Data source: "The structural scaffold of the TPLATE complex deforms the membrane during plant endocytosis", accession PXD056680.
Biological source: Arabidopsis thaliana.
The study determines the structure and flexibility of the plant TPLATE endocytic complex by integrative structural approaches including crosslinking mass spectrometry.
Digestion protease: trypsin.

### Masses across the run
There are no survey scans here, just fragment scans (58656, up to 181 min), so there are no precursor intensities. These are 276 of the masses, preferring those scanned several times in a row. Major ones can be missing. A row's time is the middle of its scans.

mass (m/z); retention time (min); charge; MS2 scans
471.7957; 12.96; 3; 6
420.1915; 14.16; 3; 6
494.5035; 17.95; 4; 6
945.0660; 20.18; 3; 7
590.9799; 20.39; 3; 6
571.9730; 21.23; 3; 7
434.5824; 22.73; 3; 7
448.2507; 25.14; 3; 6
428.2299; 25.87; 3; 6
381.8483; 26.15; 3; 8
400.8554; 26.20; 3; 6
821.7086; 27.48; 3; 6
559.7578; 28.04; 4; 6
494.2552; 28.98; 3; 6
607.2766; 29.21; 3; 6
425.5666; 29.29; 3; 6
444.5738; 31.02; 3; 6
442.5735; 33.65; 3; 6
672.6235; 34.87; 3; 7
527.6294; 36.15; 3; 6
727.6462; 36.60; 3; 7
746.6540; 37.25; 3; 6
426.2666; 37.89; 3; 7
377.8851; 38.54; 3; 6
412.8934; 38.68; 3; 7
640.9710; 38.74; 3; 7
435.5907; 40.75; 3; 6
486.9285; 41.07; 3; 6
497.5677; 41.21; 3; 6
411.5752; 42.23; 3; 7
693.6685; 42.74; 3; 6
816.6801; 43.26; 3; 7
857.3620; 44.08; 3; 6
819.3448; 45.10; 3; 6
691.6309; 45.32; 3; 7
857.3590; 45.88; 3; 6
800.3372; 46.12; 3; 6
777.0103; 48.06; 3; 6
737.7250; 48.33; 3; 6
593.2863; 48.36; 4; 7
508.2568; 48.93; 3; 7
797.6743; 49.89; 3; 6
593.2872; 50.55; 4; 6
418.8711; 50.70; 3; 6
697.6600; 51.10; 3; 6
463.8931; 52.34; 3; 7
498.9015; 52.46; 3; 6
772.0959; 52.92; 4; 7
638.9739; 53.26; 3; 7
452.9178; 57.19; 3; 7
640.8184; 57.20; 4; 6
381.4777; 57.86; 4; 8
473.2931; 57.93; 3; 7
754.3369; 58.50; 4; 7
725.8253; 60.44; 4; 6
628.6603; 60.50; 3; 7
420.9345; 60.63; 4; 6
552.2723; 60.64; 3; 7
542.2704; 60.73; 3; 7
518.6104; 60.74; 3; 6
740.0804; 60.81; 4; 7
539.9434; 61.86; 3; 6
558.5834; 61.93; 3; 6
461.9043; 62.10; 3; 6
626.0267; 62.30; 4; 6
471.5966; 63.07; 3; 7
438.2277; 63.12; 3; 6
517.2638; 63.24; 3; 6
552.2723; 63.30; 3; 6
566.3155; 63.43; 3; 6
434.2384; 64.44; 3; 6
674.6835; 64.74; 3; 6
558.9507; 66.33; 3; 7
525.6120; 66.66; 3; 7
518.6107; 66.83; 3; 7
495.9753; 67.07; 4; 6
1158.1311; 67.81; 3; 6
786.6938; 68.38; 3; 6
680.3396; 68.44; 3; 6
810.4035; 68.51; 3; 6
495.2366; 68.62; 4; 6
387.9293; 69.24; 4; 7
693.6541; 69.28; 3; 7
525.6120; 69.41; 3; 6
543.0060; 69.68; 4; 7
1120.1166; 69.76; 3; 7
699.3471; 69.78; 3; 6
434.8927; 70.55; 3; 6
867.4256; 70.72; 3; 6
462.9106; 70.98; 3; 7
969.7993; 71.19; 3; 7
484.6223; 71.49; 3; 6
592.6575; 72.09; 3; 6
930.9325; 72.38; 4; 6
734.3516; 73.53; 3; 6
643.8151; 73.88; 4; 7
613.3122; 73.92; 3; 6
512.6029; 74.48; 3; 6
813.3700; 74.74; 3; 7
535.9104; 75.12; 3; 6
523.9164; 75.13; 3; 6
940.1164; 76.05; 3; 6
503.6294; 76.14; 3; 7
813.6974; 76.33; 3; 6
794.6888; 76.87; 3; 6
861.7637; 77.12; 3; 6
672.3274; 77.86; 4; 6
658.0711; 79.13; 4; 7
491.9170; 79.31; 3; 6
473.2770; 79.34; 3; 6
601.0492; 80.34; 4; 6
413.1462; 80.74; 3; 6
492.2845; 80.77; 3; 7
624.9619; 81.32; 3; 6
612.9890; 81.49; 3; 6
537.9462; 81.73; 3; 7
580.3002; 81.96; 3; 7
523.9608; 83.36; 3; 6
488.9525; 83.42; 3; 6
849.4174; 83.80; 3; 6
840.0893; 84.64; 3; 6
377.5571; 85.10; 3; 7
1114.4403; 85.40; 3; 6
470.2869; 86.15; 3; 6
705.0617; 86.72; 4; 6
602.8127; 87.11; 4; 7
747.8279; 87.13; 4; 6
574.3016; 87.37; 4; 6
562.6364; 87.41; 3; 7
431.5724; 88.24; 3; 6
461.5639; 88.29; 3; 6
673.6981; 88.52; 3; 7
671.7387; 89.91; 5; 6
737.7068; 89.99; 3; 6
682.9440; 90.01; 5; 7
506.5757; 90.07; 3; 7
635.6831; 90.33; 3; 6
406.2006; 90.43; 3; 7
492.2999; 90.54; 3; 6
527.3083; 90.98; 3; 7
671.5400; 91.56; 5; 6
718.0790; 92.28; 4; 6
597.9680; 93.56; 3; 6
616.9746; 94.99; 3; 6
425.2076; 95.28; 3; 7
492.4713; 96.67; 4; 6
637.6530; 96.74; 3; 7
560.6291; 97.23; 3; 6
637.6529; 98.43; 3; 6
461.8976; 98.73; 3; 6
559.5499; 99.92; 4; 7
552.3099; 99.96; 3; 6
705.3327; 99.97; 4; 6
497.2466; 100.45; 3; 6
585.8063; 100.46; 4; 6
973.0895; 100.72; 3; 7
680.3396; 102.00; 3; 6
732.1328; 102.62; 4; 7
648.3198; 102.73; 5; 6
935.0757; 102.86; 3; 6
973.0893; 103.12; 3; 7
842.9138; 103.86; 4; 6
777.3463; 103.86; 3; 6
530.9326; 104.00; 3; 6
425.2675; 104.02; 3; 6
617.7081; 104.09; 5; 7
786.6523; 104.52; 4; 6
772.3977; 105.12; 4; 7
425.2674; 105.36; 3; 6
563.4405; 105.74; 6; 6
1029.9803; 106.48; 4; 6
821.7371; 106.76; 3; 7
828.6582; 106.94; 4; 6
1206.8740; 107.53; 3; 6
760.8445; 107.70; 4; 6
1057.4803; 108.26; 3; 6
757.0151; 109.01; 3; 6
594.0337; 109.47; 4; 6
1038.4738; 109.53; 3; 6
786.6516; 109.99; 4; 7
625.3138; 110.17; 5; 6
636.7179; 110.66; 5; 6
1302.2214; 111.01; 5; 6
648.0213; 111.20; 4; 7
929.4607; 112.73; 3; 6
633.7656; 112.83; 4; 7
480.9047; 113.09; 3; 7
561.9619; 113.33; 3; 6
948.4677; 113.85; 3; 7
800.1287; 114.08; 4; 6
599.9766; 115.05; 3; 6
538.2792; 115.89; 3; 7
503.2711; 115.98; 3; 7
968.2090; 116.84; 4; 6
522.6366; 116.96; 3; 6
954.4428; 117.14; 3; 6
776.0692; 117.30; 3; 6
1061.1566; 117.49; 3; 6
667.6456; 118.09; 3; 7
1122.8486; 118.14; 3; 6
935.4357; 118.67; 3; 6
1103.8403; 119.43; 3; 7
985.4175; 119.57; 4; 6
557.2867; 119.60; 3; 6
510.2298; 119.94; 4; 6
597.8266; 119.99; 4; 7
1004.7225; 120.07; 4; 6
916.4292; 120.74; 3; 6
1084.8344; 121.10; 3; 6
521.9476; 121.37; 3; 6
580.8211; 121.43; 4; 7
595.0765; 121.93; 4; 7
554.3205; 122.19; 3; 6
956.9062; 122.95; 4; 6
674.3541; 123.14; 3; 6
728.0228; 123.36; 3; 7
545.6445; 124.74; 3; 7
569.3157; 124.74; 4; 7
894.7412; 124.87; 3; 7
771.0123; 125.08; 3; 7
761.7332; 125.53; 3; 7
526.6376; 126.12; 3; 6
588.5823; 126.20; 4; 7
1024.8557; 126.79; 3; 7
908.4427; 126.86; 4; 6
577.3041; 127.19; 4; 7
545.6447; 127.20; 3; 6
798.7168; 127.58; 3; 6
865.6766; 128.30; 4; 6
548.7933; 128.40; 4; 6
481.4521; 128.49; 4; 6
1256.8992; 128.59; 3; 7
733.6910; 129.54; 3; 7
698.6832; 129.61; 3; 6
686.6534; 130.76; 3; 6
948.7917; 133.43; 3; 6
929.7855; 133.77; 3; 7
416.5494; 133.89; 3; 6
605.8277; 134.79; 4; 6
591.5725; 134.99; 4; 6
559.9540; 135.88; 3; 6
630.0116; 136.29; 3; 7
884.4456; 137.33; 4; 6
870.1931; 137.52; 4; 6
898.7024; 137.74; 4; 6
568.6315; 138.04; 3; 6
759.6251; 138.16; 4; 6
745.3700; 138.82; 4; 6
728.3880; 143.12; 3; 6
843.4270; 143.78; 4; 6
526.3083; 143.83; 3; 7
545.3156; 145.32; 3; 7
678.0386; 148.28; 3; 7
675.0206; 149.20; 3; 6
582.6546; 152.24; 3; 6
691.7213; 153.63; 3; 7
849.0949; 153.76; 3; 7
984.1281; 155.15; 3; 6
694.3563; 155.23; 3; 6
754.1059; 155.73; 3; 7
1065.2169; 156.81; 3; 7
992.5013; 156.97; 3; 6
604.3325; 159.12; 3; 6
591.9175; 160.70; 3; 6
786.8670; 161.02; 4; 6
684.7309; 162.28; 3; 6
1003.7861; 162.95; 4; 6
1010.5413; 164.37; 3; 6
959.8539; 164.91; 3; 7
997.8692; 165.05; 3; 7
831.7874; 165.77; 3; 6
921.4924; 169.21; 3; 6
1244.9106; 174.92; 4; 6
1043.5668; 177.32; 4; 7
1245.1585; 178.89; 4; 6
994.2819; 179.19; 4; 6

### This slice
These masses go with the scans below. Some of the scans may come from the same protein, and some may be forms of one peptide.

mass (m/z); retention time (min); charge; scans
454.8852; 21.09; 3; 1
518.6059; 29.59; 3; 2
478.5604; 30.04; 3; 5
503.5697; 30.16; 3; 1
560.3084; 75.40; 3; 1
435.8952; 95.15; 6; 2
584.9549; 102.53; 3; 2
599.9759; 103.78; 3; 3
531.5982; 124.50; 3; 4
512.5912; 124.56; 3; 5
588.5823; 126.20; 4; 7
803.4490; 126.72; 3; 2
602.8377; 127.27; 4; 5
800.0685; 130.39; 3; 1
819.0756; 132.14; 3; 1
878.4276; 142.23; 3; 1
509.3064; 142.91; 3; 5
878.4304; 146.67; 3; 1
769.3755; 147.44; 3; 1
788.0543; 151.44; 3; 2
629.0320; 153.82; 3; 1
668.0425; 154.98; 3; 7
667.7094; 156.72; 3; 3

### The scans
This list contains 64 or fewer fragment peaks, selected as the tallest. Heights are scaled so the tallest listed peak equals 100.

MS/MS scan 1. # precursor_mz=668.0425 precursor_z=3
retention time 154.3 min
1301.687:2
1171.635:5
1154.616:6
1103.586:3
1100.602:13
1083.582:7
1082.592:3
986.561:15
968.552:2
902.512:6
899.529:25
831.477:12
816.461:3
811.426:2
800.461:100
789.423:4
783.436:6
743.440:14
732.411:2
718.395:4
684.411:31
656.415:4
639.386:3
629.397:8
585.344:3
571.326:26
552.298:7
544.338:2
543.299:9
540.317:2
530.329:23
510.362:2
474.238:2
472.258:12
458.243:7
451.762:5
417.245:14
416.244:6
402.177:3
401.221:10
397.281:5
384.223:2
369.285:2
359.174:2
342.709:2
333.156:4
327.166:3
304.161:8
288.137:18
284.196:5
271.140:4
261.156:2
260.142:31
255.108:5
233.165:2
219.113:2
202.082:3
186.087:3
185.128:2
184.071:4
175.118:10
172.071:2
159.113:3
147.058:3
Peptide call: [Carbamyl]-MILAVLFANSVGNVLIER - moderate
Peak labels: y1 175.118; y2 304.161; y3 417.245; y4 530.329; y5 629.397; y6 743.440; y7 800.461; y8 899.529; y9 986.561; y10 1100.602; y11 1171.635; b2 288.137; b3 401.221; b4 472.258; b5 571.326; b6 684.411; b7 831.477; b8 902.512; b10 1103.586; y7-NH3 783.436; y9-H2O 968.552; y10-H2O 1082.592; y10-NH3 1083.582; y11-NH3 1154.616; y12-NH3 1301.687; a1 147.058; a2 260.142; a6 656.415; GN internal 172.071; NS-H2O internal 184.071; LA internal 185.128; AN internal 186.087; NS internal 202.082; FA internal 219.113; VGN internal 271.140; LAV internal 284.196; FAN internal 333.156; GNVL internal 384.223; ILAV internal 397.281

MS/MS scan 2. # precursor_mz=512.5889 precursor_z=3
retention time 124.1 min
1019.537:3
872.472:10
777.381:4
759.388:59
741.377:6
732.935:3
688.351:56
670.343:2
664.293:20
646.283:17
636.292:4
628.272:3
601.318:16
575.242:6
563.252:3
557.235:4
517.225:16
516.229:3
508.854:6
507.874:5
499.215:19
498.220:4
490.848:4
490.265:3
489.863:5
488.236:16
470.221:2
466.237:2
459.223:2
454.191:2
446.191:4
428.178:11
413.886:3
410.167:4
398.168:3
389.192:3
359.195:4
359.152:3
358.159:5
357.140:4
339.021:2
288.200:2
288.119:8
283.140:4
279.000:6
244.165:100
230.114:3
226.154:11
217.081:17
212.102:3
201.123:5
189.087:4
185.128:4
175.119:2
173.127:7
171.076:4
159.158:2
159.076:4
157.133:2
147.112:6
Peptide call: TDAASAFLASLEDPK - strong
Peak labels: y1 147.112; y2 244.165; y3 359.195; y4 488.236; y5 601.318; y6 688.351; y7 759.388; y8 872.472; y9 1019.537; b2 217.081; b3 288.119; b4 359.152; b5 446.191; b6 517.225; b7 664.293; b8 777.381; y2-H2O 226.154; y4-H2O 470.221; y6-H2O 670.343; y7-H2O 741.377; b5-H2O 428.178; b6-H2O 499.215; b7-H2O 646.283; a2 189.087; LA-CO internal 157.133; AS internal 159.076; SL-CO internal 173.127; LA internal 185.128; SL internal 201.123; AAS-H2O internal 212.102; AAS internal 230.114; LED internal 358.159

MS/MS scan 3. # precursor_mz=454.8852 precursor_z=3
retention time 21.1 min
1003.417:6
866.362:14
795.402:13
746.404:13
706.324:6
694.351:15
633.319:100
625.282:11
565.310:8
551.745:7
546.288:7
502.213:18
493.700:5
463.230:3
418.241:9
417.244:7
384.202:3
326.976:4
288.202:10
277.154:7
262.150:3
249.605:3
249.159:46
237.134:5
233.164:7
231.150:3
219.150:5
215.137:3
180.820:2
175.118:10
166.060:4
Peptide call: IFVHC[Carbamidomethyl]C[Carbamidomethyl]QGVSR - very strong
Peak labels: y1 175.118; y2 262.150; y4 418.241; y6 706.324; y7 866.362; y8 1003.417; y8²⁺ 502.213; y9²⁺ 551.745; y10²⁺ 625.282; y8-NH3²⁺ 493.700; a2 233.164; FVH internal 384.202

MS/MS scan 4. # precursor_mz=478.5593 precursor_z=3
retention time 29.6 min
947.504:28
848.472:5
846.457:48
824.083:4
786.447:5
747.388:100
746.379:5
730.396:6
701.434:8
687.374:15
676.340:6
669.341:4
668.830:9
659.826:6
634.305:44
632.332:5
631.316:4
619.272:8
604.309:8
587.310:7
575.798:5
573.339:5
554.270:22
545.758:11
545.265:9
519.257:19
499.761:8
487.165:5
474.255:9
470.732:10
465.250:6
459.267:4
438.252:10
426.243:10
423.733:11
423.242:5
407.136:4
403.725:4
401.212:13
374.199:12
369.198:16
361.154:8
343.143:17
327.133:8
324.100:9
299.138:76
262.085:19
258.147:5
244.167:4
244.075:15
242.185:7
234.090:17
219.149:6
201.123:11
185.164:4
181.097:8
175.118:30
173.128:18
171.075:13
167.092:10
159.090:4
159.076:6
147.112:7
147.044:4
Peptide call: YYC[Carbamidomethyl]TVID[Dehydrated]APGHR - strong
Peak labels: y1 175.118; y3 369.198; y6 634.305; y7 747.388; y7²⁺ 374.199; y8 846.457; y8²⁺ 423.733; y9 947.504; y9²⁺ 474.255; y10²⁺ 554.270; b2 327.133; b3 487.165; y9-H2O²⁺ 465.250; y10-H2O²⁺ 545.265; y10-NH3²⁺ 545.758; a2 299.138; TV-CO internal 173.128; TV internal 201.123; C[Carbamidomethyl]T-CO internal 234.090; C[Carbamidomethyl]T-H2O internal 244.075; C[Carbamidomethyl]T internal 262.085; YC[Carbamidomethyl] internal 324.100; C[Carbamidomethyl]TV-H2O internal 343.143; C[Carbamidomethyl]TV internal 361.154

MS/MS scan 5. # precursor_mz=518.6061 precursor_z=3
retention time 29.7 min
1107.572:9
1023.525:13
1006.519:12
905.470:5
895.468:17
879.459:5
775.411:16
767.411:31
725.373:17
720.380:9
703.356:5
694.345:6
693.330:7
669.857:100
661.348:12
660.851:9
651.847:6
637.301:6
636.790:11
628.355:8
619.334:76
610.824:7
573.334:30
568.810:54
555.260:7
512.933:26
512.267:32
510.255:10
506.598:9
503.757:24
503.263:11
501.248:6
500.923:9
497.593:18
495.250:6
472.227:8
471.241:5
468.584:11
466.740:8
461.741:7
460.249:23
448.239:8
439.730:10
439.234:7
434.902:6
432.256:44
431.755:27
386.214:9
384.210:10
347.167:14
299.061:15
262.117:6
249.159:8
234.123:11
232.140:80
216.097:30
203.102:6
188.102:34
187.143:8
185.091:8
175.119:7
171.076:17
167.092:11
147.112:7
Peptide call: SQTTLRYFPDGIR - moderate
Peak labels: y1 175.119; y4 460.249; y8 1023.525; y8²⁺ 512.267; y9²⁺ 568.810; y10²⁺ 619.334; y11²⁺ 669.857; b2 216.097; y8-NH3 1006.519; y8-H2O²⁺ 503.263; y8-NH3²⁺ 503.757; y10-NH3²⁺ 610.824; y11-H2O²⁺ 660.851; y11-NH3²⁺ 661.348; y12-NH3²⁺ 725.373; a2 188.102; p-NH3³⁺ 512.933; TT-H2O internal 185.091; TT internal 203.102

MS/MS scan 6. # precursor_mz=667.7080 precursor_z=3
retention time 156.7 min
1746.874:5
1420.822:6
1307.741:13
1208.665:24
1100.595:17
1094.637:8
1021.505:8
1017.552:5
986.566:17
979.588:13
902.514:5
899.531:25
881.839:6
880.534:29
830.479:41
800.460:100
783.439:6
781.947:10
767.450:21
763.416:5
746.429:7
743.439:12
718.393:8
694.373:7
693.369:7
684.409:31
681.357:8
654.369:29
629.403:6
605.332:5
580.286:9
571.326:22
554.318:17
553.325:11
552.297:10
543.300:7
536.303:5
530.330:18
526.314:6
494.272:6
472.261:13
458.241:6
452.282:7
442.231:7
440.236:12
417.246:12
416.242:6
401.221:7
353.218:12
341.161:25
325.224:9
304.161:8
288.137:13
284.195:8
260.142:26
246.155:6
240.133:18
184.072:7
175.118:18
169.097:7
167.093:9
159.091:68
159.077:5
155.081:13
Peptide call: [Acetyl]-MILAVLFANSVGNVLIER - strong
Peak labels: y1 175.118; y2 304.161; y3 417.246; y4 530.330; y5 629.403; y6 743.439; y7 800.460; y8 899.531; y9 986.566; y10 1100.595; b7 830.479; y7-NH3 783.439; LAV internal 284.195

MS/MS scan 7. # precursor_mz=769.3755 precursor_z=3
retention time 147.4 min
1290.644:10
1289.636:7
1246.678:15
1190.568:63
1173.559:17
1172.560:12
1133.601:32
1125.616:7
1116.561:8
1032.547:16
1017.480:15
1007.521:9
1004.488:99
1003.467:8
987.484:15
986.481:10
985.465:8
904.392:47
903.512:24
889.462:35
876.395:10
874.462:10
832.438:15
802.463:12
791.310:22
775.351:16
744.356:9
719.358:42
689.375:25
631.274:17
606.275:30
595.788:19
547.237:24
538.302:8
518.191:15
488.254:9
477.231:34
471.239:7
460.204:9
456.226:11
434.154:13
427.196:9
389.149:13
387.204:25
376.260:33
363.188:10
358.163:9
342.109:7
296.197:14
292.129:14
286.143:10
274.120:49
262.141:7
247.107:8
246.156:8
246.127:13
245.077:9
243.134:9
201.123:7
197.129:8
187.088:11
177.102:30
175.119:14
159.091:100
Peptide call: IC[Carbamidomethyl]LC[Carbamidomethyl]LDEIVWN[Deamidated]GLLENTDK - very strong
Peak labels: y2 262.141; y3 363.188; y4 477.231; y5 606.275; y6 719.358; y7 832.438; y8 889.462; y9 1004.488; y10 1190.568; y10²⁺ 595.788; y11 1289.636; b2 274.120; b3 387.204; b4 547.237; b6 775.351; b7 904.392; b8 1017.480; y4-NH3 460.204; y9-H2O 986.481; y10-H2O 1172.560; a2 246.127; a7 876.395; EI internal 243.134; DE internal 245.077; LDE internal 358.163; C[Carbamidomethyl]LD internal 389.149; C[Carbamidomethyl]LC[Carbamidomethyl] internal 434.154; C[Carbamidomethyl]LDE internal 518.191; W immonium 159.091; y11 isotope 1290.644

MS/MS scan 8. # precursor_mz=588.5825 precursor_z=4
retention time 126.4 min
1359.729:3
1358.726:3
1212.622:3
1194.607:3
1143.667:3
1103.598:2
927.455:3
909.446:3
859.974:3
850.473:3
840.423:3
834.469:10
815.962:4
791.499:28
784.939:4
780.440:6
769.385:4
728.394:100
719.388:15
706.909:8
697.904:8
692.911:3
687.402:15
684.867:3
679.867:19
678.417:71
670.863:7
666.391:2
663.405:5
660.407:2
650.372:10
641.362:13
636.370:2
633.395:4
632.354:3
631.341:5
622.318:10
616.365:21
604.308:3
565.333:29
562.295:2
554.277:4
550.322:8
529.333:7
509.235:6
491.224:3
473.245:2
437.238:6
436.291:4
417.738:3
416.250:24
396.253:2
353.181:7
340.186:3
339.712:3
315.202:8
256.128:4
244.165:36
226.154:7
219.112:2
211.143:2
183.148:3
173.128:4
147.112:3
Peptide call: unknown

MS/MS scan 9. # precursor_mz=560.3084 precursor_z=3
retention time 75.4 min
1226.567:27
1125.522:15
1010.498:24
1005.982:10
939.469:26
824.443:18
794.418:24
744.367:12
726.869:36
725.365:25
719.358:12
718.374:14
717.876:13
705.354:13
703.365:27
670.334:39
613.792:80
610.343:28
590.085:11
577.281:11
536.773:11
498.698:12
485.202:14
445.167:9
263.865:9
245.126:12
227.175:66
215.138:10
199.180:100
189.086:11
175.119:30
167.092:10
Peptide call: IIILTDADVDGAH[Carbamidomethyl]IR - moderate
Peak labels: y1 175.119; y5 610.343; y6 725.365; y7 824.443; y8 939.469; y9 1010.498; y10 1125.522; y11 1226.567; y11²⁺ 613.792; y12²⁺ 670.334; y13²⁺ 726.869; b2 227.175; y13-H2O²⁺ 717.876; y13-NH3²⁺ 718.374; a2 199.180; LT internal 215.138

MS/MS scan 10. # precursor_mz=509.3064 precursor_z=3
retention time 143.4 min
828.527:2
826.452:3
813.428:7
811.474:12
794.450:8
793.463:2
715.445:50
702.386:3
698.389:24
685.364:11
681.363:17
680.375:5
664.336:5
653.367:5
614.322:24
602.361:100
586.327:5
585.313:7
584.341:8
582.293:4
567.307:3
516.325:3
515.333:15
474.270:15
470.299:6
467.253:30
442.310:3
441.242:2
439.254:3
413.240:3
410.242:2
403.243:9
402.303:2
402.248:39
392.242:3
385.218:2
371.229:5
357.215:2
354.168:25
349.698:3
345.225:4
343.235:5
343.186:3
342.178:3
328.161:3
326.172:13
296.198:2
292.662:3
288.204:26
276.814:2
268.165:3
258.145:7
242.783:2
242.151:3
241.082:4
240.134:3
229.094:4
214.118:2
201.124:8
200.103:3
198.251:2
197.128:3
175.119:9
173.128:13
Peptide call: LSGLVNNLISIGLGR - very strong
Peak labels: y1 175.119; y3 345.225; y4 402.248; y5 515.333; y6 602.361; y7 715.445; y8 828.527; b2 201.124; b3 258.145; b4 371.229; b5 470.299; b6 584.341; b7 698.389; b8 811.474; y4-NH3 385.218; b3-H2O 240.134; b6-NH3 567.307; b7-H2O 680.375; b7-NH3 681.363; b8-H2O 793.463; b8-NH3 794.450; a2 173.128; a4 343.235; VN internal 214.118; NN internal 229.094; VNN internal 328.161; NNL internal 342.178; SGLV internal 357.215

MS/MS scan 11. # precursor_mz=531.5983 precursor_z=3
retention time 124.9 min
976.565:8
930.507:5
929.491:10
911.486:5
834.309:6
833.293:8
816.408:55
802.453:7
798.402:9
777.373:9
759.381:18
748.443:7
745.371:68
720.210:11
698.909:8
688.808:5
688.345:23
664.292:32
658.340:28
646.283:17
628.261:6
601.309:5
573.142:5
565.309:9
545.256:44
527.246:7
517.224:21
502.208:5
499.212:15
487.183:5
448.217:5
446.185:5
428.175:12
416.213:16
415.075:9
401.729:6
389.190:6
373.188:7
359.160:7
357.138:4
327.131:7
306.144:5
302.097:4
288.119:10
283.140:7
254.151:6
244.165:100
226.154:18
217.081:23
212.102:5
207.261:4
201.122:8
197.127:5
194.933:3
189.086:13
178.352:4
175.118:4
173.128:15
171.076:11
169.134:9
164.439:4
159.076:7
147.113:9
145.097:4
Against scan 2, the neutral mass is about 57.03 Da heavier. Shared peaks include scan 2's b2, b3, b5, b6, b7, b8, y1 and y2. Moved by the same mass: that scan's y3 to 416.213, y4 to 545.256, y5 to 658.340, y6 to 745.371, y7 to 816.408.
Peptide call: TDAASAFLASLED[Carbamidomethyl]PK - moderate
Peak labels: y1 147.113; y2 244.165; y3 416.213; y4 545.256; y5 658.340; y6 745.371; y6²⁺ 373.188; y7 816.408; y8 929.491; b2 217.081; b3 288.119; b5 446.185; b6 517.224; b7 664.292; b8 777.373; y2-H2O 226.154; y4-H2O 527.246; y7-H2O 798.402; y8-H2O 911.486; b5-H2O 428.175; b6-H2O 499.212; b7-H2O 646.283; a2 189.086; AS internal 159.076; SL-CO internal 173.128; SL internal 201.122; ED[Carbamidomethyl] internal 302.097; SAF internal 306.144

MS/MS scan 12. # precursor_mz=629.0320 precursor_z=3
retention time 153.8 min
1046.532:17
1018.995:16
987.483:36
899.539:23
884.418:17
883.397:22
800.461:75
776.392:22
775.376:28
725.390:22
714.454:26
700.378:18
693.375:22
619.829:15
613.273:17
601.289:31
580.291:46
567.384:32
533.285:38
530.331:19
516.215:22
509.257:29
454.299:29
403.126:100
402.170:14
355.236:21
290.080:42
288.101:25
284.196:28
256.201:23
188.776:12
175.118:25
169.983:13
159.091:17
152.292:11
Peptide call: [Carbamidomethyl]-ILAVLFANSVGNVLIER - very weak
Peak labels: y1 175.118; y4 530.331; y7 800.461; b2 284.196; b3 355.236; b4 454.299; b5 567.384; b6 714.454; b8 899.539; a2 256.201

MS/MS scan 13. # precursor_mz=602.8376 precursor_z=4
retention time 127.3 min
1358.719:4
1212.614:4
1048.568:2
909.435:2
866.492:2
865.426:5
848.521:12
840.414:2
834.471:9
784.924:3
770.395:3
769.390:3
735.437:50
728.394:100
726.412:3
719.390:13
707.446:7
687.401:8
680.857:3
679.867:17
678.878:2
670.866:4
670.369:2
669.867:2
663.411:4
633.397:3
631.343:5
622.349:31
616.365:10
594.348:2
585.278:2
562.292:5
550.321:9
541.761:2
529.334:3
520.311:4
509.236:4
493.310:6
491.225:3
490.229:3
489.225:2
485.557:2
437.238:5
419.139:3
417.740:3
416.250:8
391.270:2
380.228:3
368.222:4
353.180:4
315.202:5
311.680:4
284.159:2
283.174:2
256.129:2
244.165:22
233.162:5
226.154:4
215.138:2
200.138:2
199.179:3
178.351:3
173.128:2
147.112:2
Peptide call: K[Glutaryl]PPIEILPPGMSSIFASITAPK - weak
Peak labels: y1 147.112; y2 244.165; y3 315.202; y4 416.250; y5 529.334; y6 616.365; y7 687.401; y8 834.471; y8²⁺ 417.740; b3 437.238; b4 550.321; y2-H2O 226.154; a1 215.138

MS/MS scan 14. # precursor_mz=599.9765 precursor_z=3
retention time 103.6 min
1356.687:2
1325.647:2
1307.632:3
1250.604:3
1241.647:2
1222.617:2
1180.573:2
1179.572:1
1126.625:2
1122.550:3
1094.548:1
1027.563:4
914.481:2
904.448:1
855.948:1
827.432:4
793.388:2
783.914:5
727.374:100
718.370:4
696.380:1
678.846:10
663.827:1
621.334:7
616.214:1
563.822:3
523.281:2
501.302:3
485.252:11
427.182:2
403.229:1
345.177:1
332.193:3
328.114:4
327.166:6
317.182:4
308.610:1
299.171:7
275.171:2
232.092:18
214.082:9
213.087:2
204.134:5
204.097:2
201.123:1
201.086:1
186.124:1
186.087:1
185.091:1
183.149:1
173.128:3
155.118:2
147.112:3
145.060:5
Peptide call: SGSLKLYYRE[Carbamidomethyl]YFSK - very weak / SGSLKLYYREYFSK[Carbamidomethyl] - very weak
Peak labels (best match): y1 147.112; y9 1325.647; y10²⁺ 727.374; y11²⁺ 783.914; y12²⁺ 827.432; y13²⁺ 855.948; b2 145.060; b3 232.092; b4 345.177; y9-H2O 1307.632; y10-H2O²⁺ 718.370; b3-H2O 214.082; b4-H2O 327.166; a3 204.097; a4 317.182; SL-CO internal 173.128; SL internal 201.123

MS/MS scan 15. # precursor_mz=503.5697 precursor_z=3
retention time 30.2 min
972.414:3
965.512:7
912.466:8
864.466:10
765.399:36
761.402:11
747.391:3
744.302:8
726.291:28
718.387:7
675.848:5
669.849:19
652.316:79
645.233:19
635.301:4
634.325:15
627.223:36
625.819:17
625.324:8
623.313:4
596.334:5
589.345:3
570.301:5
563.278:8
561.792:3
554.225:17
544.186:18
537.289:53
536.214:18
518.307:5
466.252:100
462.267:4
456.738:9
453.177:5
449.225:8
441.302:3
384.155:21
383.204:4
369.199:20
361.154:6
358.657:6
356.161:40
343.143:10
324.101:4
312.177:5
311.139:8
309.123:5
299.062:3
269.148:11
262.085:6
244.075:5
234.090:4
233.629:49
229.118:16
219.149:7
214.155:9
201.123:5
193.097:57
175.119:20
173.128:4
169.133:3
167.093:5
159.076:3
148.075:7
Peptide call: [Carbamidomethyl]-YYC[Carbamidomethyl]TVIDAPGHR - moderate
Peak labels: y1 175.119; y2 312.177; y3 369.199; y4 466.252; y4²⁺ 233.629; y5 537.289; y5²⁺ 269.148; y6 652.316; y7 765.399; y7²⁺ 383.204; y8 864.466; y9 965.512; y10²⁺ 563.278; b2 384.155; b3 544.186; b4 645.233; b5 744.302; b7 972.414; y4-NH3 449.225; y7-H2O 747.391; b4-H2O 627.223; b5-H2O 726.291; a1 193.097; a2 356.161; TV-CO internal 173.128; TV internal 201.123; ID internal 229.118; C[Carbamidomethyl]T-CO internal 234.090; C[Carbamidomethyl]T-H2O internal 244.075; C[Carbamidomethyl]T internal 262.085; YC[Carbamidomethyl] internal 324.101; C[Carbamidomethyl]TV-H2O internal 343.143; C[Carbamidomethyl]TV internal 361.154

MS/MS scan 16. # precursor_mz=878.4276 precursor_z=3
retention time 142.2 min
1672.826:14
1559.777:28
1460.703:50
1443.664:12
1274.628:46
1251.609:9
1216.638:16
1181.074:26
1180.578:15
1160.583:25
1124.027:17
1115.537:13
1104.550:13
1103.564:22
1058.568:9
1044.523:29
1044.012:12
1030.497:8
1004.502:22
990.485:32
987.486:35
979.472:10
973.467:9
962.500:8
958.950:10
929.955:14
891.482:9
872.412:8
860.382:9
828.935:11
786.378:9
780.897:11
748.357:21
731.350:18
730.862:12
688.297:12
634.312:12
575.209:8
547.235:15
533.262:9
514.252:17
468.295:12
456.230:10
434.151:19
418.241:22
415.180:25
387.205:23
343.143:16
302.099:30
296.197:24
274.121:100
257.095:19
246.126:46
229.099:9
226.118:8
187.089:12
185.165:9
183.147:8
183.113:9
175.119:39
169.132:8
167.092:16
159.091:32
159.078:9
Compared with scan 7, the neutral mass is about 327.16 Da heavier. Recurring here: scan 7's b2, b3 and b4.
Peptide call: IC[Carbamidomethyl]LC[Carbamidomethyl]LDE[Carbamidomethyl]IVWNGLLENTDKDR - moderate / IC[Carbamidomethyl]LC[Carbamidomethyl]LD[Carbamidomethyl]EIVWNGLLENTDKDR - very weak
Peak labels (best match): y1 175.119; y3 418.241; y4 533.262; y5 634.312; y6 748.357; y8 990.485; y9 1103.564; y10 1160.583; y11 1274.628; y12 1460.703; y12²⁺ 730.862; y13 1559.777; y15²⁺ 929.955; y16²⁺ 987.486; y17²⁺ 1044.012; y18²⁺ 1124.027; y19²⁺ 1180.578; b2 274.121; b3 387.205; b4 547.235; y7-NH3 860.382; y8-NH3 973.467; y12-NH3 1443.664; y18-NH3²⁺ 1115.537; a2 246.126; p-H2O³⁺ 872.412; DE[Carbamidomethyl] internal 302.099; LDE[Carbamidomethyl] internal 415.180; C[Carbamidomethyl]LC[Carbamidomethyl] internal 434.151; DE[Carbamidomethyl]IV internal 514.252; C[Carbamidomethyl]LDE[Carbamidomethyl] internal 575.209; W immonium 159.091; y17²⁺ isotope 1044.523; y19²⁺ isotope 1181.074

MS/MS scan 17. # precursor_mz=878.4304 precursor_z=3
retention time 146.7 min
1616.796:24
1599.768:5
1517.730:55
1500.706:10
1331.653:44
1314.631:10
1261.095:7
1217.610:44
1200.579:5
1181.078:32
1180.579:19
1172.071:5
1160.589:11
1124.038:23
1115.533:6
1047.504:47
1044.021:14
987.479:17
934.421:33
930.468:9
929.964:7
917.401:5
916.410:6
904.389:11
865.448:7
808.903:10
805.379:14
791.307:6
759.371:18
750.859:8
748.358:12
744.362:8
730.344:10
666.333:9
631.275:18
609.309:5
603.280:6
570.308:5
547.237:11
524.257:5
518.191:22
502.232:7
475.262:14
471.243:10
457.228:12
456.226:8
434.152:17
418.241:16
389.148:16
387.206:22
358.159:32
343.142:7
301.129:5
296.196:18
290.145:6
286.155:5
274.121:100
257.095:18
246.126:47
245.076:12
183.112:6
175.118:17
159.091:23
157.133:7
Peptide call: IC[Carbamidomethyl]LC[Carbamidomethyl]LDEIVWNGLLE[Carbamidomethyl]NTDKDR - weak / IC[Carbamidomethyl]LC[Carbamidomethyl]LDEIVWNGLLENTD[Carbamidomethyl]KDR - very weak / IC[Carbamidomethyl]LC[Carbamidomethyl]LDEIVWNGLLENTDK[Carbamidomethyl]DR - very weak
Peak labels (best match): y1 175.118; y2 290.145; y3 418.241; y6 748.358; y7 934.421; y8 1047.504; y8²⁺ 524.257; y9 1160.589; y10 1217.610; y10²⁺ 609.309; y11 1331.653; y11²⁺ 666.333; y12 1517.730; y12²⁺ 759.371; y13 1616.796; y13²⁺ 808.903; y14²⁺ 865.448; y15²⁺ 929.964; y16²⁺ 987.479; y17²⁺ 1044.021; y18²⁺ 1124.038; y19²⁺ 1180.579; b2 274.121; b3 387.206; b4 547.237; b7 904.389; y6-H2O 730.344; y7-H2O 916.410; y7-NH3 917.401; y10-NH3 1200.579; y11-NH3 1314.631; y12-NH3 1500.706; y12-NH3²⁺ 750.859; y13-NH3 1599.768; y18-NH3²⁺ 1115.533; y19-NH3²⁺ 1172.071; a2 246.126; DE internal 245.076; VW internal 286.155; WN internal 301.129; LDE internal 358.159; C[Carbamidomethyl]LD internal 389.148; C[Carbamidomethyl]LC[Carbamidomethyl] internal 434.152; DEIV internal 457.228; LDEI internal 471.243; LC[Carbamidomethyl]LD internal 502.232; C[Carbamidomethyl]LDE internal 518.191; W immonium 159.091; y15²⁺ isotope 930.468; y19²⁺ isotope 1181.078

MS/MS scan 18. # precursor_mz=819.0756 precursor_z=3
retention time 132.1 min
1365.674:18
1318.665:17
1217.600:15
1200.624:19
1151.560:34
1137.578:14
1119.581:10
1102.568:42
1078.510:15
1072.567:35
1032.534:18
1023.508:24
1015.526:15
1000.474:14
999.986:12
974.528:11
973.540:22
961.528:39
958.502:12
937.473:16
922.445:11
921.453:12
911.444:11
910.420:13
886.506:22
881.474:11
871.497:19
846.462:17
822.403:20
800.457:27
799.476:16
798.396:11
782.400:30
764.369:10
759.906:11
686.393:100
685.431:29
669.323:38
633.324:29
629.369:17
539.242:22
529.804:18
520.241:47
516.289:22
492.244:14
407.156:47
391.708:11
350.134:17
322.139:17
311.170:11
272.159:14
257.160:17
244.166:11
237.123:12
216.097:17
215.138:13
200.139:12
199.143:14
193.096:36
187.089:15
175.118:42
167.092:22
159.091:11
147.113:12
Peptide call: [Carbamidomethyl]-YEGILYNINTDESSIGLQNVR - moderate / YE[Carbamidomethyl]GILYNINTDESSIGLQNVR - very weak
Peak labels (best match): y1 175.118; y4 516.289; y5 629.369; y6 686.393; y7 799.476; y8 886.506; y9 973.540; y10 1102.568; y11 1217.600; y12 1318.665; b2 350.134; b3 407.156; b4 520.241; b5 633.324; b7 910.420; b8 1023.508; y2-NH3 257.160; a1 193.096; a2 322.139; a4 492.244; NT internal 216.097

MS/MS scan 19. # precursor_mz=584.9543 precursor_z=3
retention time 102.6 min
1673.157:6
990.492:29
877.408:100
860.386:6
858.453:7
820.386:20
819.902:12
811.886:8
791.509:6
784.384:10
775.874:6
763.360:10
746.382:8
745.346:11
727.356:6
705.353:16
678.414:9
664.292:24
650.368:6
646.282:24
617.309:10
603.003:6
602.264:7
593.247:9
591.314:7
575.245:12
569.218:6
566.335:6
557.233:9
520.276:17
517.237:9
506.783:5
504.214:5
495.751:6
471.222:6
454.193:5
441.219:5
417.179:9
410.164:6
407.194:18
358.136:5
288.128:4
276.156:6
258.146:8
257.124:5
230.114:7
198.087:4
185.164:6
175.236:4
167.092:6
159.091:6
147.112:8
Peptide call: ESAFSAAVLGDNALMEK - very strong
Peak labels: y1 147.112; y2 276.156; y3 407.194; y4 520.276; y5 591.314; y6 705.353; y7 820.386; y8 877.408; y9 990.492; y9²⁺ 495.751; b6 593.247; b7 664.292; b8 763.360; y2-H2O 258.146; y8-NH3 860.386; b4-H2O 417.179; b5-H2O 504.214; b6-H2O 575.245; b7-H2O 646.282; b8-H2O 745.346; SAA internal 230.114; GDNA internal 358.136

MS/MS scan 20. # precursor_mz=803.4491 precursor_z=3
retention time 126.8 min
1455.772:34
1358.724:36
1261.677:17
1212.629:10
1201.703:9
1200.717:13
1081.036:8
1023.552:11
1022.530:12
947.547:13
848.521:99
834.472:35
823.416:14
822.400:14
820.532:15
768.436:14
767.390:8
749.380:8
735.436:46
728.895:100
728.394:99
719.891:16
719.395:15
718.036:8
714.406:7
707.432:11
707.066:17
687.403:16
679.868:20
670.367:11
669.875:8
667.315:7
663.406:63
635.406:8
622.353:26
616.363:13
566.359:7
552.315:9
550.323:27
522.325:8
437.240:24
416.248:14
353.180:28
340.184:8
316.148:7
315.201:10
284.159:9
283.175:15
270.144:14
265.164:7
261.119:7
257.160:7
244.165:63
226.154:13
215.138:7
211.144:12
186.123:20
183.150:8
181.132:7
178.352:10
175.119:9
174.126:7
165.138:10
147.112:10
Peptide call: K[Glutaryl]PPIEILPPGMSSIFASITAPK - strong
Peak labels: y1 147.112; y2 244.165; y3 315.201; y4 416.248; y6 616.363; y7 687.403; y8 834.472; y9 947.547; b2 340.184; b3 437.240; b4 550.323; y2-H2O 226.154; y7-NH3 670.367; a1 215.138; a4 522.325; TAP internal 270.144; PPIEIL internal 663.406

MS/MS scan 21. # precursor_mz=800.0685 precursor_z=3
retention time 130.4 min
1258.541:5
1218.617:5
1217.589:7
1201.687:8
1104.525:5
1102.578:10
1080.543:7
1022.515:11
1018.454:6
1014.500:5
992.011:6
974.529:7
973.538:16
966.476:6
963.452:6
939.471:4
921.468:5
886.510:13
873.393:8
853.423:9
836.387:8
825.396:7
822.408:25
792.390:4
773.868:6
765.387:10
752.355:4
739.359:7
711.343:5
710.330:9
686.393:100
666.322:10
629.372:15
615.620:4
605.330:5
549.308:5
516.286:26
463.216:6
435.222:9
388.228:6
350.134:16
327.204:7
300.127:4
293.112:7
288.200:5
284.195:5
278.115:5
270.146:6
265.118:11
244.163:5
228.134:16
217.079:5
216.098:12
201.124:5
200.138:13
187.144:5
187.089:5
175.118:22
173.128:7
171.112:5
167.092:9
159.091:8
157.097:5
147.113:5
Peptide call: YEGILYNINTDESSIGLQNVR - very strong
Peak labels: y1 175.118; y3 388.228; y4 516.286; y5 629.372; y6 686.393; y8 886.510; y9 973.538; y10 1102.578; y11 1217.589; b2 293.112; b3 350.134; b4 463.216; b6 739.359; b8 966.476; b9 1080.543; b7-NH3 836.387; a2 265.118; a4 435.222; GI internal 171.112; SI-CO internal 173.128; NI-CO internal 200.138; SI internal 201.124; NT internal 216.098; TD internal 217.079; NI internal 228.134; GIL internal 284.195

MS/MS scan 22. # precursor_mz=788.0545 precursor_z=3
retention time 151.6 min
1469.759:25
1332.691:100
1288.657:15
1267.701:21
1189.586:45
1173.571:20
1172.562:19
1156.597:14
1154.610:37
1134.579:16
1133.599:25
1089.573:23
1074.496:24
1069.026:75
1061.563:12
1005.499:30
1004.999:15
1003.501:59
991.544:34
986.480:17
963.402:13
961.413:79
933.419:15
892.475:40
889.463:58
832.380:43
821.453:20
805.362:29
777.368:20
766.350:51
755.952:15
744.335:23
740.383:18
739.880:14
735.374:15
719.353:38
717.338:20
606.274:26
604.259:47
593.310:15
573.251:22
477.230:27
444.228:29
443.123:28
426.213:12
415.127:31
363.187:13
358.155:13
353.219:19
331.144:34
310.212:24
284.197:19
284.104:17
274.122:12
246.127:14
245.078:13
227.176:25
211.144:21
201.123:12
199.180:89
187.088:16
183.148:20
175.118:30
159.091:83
Against scan 7, the neutral mass is about 56.04 Da heavier. The peaks in common include scan 7's y3, y4, y5, y6 and y8.
Peptide call: [Carbamidomethyl]-IC[Carbamidomethyl]LC[Carbamidomethyl]LDEIVWNGLLENTDK - moderate
Peak labels: y3 363.187; y4 477.230; y5 606.274; y6 719.353; y8 889.463; y9 1003.501; y10 1189.586; y11 1288.657; b2 331.144; b3 444.228; b4 604.259; b5 717.338; b6 832.380; b7 961.413; b8 1074.496; b9 1173.571; y9-NH3 986.480; y10-NH3 1172.562; b3-H2O 426.213; a7 933.419; GLL internal 284.197; W immonium 159.091

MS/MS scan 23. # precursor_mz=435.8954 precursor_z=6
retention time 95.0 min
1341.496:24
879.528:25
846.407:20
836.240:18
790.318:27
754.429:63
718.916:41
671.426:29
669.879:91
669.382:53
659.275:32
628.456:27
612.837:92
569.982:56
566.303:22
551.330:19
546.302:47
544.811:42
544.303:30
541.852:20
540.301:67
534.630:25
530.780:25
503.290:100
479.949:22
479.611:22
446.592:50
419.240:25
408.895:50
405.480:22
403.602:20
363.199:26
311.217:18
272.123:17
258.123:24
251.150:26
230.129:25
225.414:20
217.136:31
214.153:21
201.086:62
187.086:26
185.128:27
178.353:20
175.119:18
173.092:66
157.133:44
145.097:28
Peptide call: AWQDTGMLAEAVLHAHAHGRPTLK - very strong
Peak labels: y6 671.426; y8 879.528; y10²⁺ 544.303; y11²⁺ 612.837; y11³⁺ 408.895; y12²⁺ 669.382; y12³⁺ 446.592; y13²⁺ 718.916; y13³⁺ 479.611; y14²⁺ 754.429; y14³⁺ 503.290; y15³⁺ 546.302; y16³⁺ 569.982; b2 258.123; b6 659.275; b7 790.318; a2 230.129; LA-CO internal 157.133; AE-CO internal 173.092; LA internal 185.128; AE internal 201.086; LH internal 251.150; AEA internal 272.123; y13³⁺ isotope 479.949

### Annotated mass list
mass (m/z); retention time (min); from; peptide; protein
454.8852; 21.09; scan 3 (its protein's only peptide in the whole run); IFVHC[Carbamidomethyl]C[Carbamidomethyl]QGVSR; MKP1 (rests on one peptide)
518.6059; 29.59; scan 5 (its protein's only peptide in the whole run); SQTTLRYFPDGIR (uncertain); non-specific serine/threonine protein kinase (A0A654FDB7), if the peptide is right (rests on one peptide)
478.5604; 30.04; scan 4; YYC[Carbamidomethyl]TVID[Dehydrated]APGHR; A1
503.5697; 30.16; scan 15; [Carbamidomethyl]-YYC[Carbamidomethyl]TVIDAPGHR (uncertain); A1, if the peptide is right
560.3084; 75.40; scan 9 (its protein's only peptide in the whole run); IIILTDADVDGAH[Carbamidomethyl]IR (uncertain); GYRBM (or a close relative), if the peptide is right (rests on one peptide)
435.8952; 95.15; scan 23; AWQDTGMLAEAVLHAHAHGRPTLK; TWD40-2
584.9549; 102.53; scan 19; ESAFSAAVLGDNALMEK; TWD40-2
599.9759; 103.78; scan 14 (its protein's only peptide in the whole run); SGSLKLYYRE[Carbamidomethyl]YFSK (only a guess); At5g59680, if the peptide is right (rests on one peptide)
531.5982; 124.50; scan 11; TDAASAFLASLED[Carbamidomethyl]PK (uncertain); TWD40-2, if the peptide is right
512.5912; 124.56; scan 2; TDAASAFLASLEDPK; TWD40-2
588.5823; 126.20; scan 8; unknown; -
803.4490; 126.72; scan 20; K[Glutaryl]PPIEILPPGMSSIFASITAPK; TWD40-2
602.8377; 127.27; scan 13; K[Glutaryl]PPIEILPPGMSSIFASITAPK (only a guess); TWD40-2, if the peptide is right
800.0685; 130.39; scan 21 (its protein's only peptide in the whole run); YEGILYNINTDESSIGLQNVR; DCP5 (rests on one peptide)
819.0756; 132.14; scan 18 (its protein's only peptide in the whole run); [Carbamidomethyl]-YEGILYNINTDESSIGLQNVR (uncertain); DCP5, if the peptide is right (rests on one peptide)
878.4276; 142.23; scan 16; IC[Carbamidomethyl]LC[Carbamidomethyl]LDE[Carbamidomethyl]IVWNGLLENTDKDR (uncertain); Coatomer subunit zeta (A0A7G2DVM6), if the peptide is right
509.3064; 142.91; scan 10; LSGLVNNLISIGLGR; TWD40-2
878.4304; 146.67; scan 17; IC[Carbamidomethyl]LC[Carbamidomethyl]LDEIVWNGLLE[Carbamidomethyl]NTDKDR (only a guess); Coatomer subunit zeta (A0A7G2DVM6), if the peptide is right
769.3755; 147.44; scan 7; IC[Carbamidomethyl]LC[Carbamidomethyl]LDEIVWN[Deamidated]GLLENTDK; Coatomer subunit zeta (A0A7G2DVM6)
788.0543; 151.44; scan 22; [Carbamidomethyl]-IC[Carbamidomethyl]LC[Carbamidomethyl]LDEIVWNGLLENTDK (uncertain); Coatomer subunit zeta (A0A7G2DVM6), if the peptide is right
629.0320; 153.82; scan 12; [Carbamidomethyl]-ILAVLFANSVGNVLIER (only a guess); Coatomer subunit zeta (A0A7G2DVM6), if the peptide is right
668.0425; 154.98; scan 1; [Carbamyl]-MILAVLFANSVGNVLIER (uncertain); Coatomer subunit zeta (A0A7G2DVM6), if the peptide is right
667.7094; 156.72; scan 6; [Acetyl]-MILAVLFANSVGNVLIER; Coatomer subunit zeta (A0A7G2DVM6)

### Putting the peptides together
- Scans 2, 10, 19, 20 and 23: 5 peptides of Transducin/WD40 repeat-like superfamily protein (TWD40-2, F4KIH8). These scans cover residues 1069-1124, 1146-1160 and 1170-1191 of its 1377 residues. Scans 11 and 13 may belong here too.
- Scans 6 and 7: 2 peptides of Coatomer subunit zeta (AT9943_LOCUS1327, A0A7G2DVM6). These scans cover residues 40-57 and 153-171 of its 186 residues. Scans 1, 12, 16, 17 and 22 may belong here too.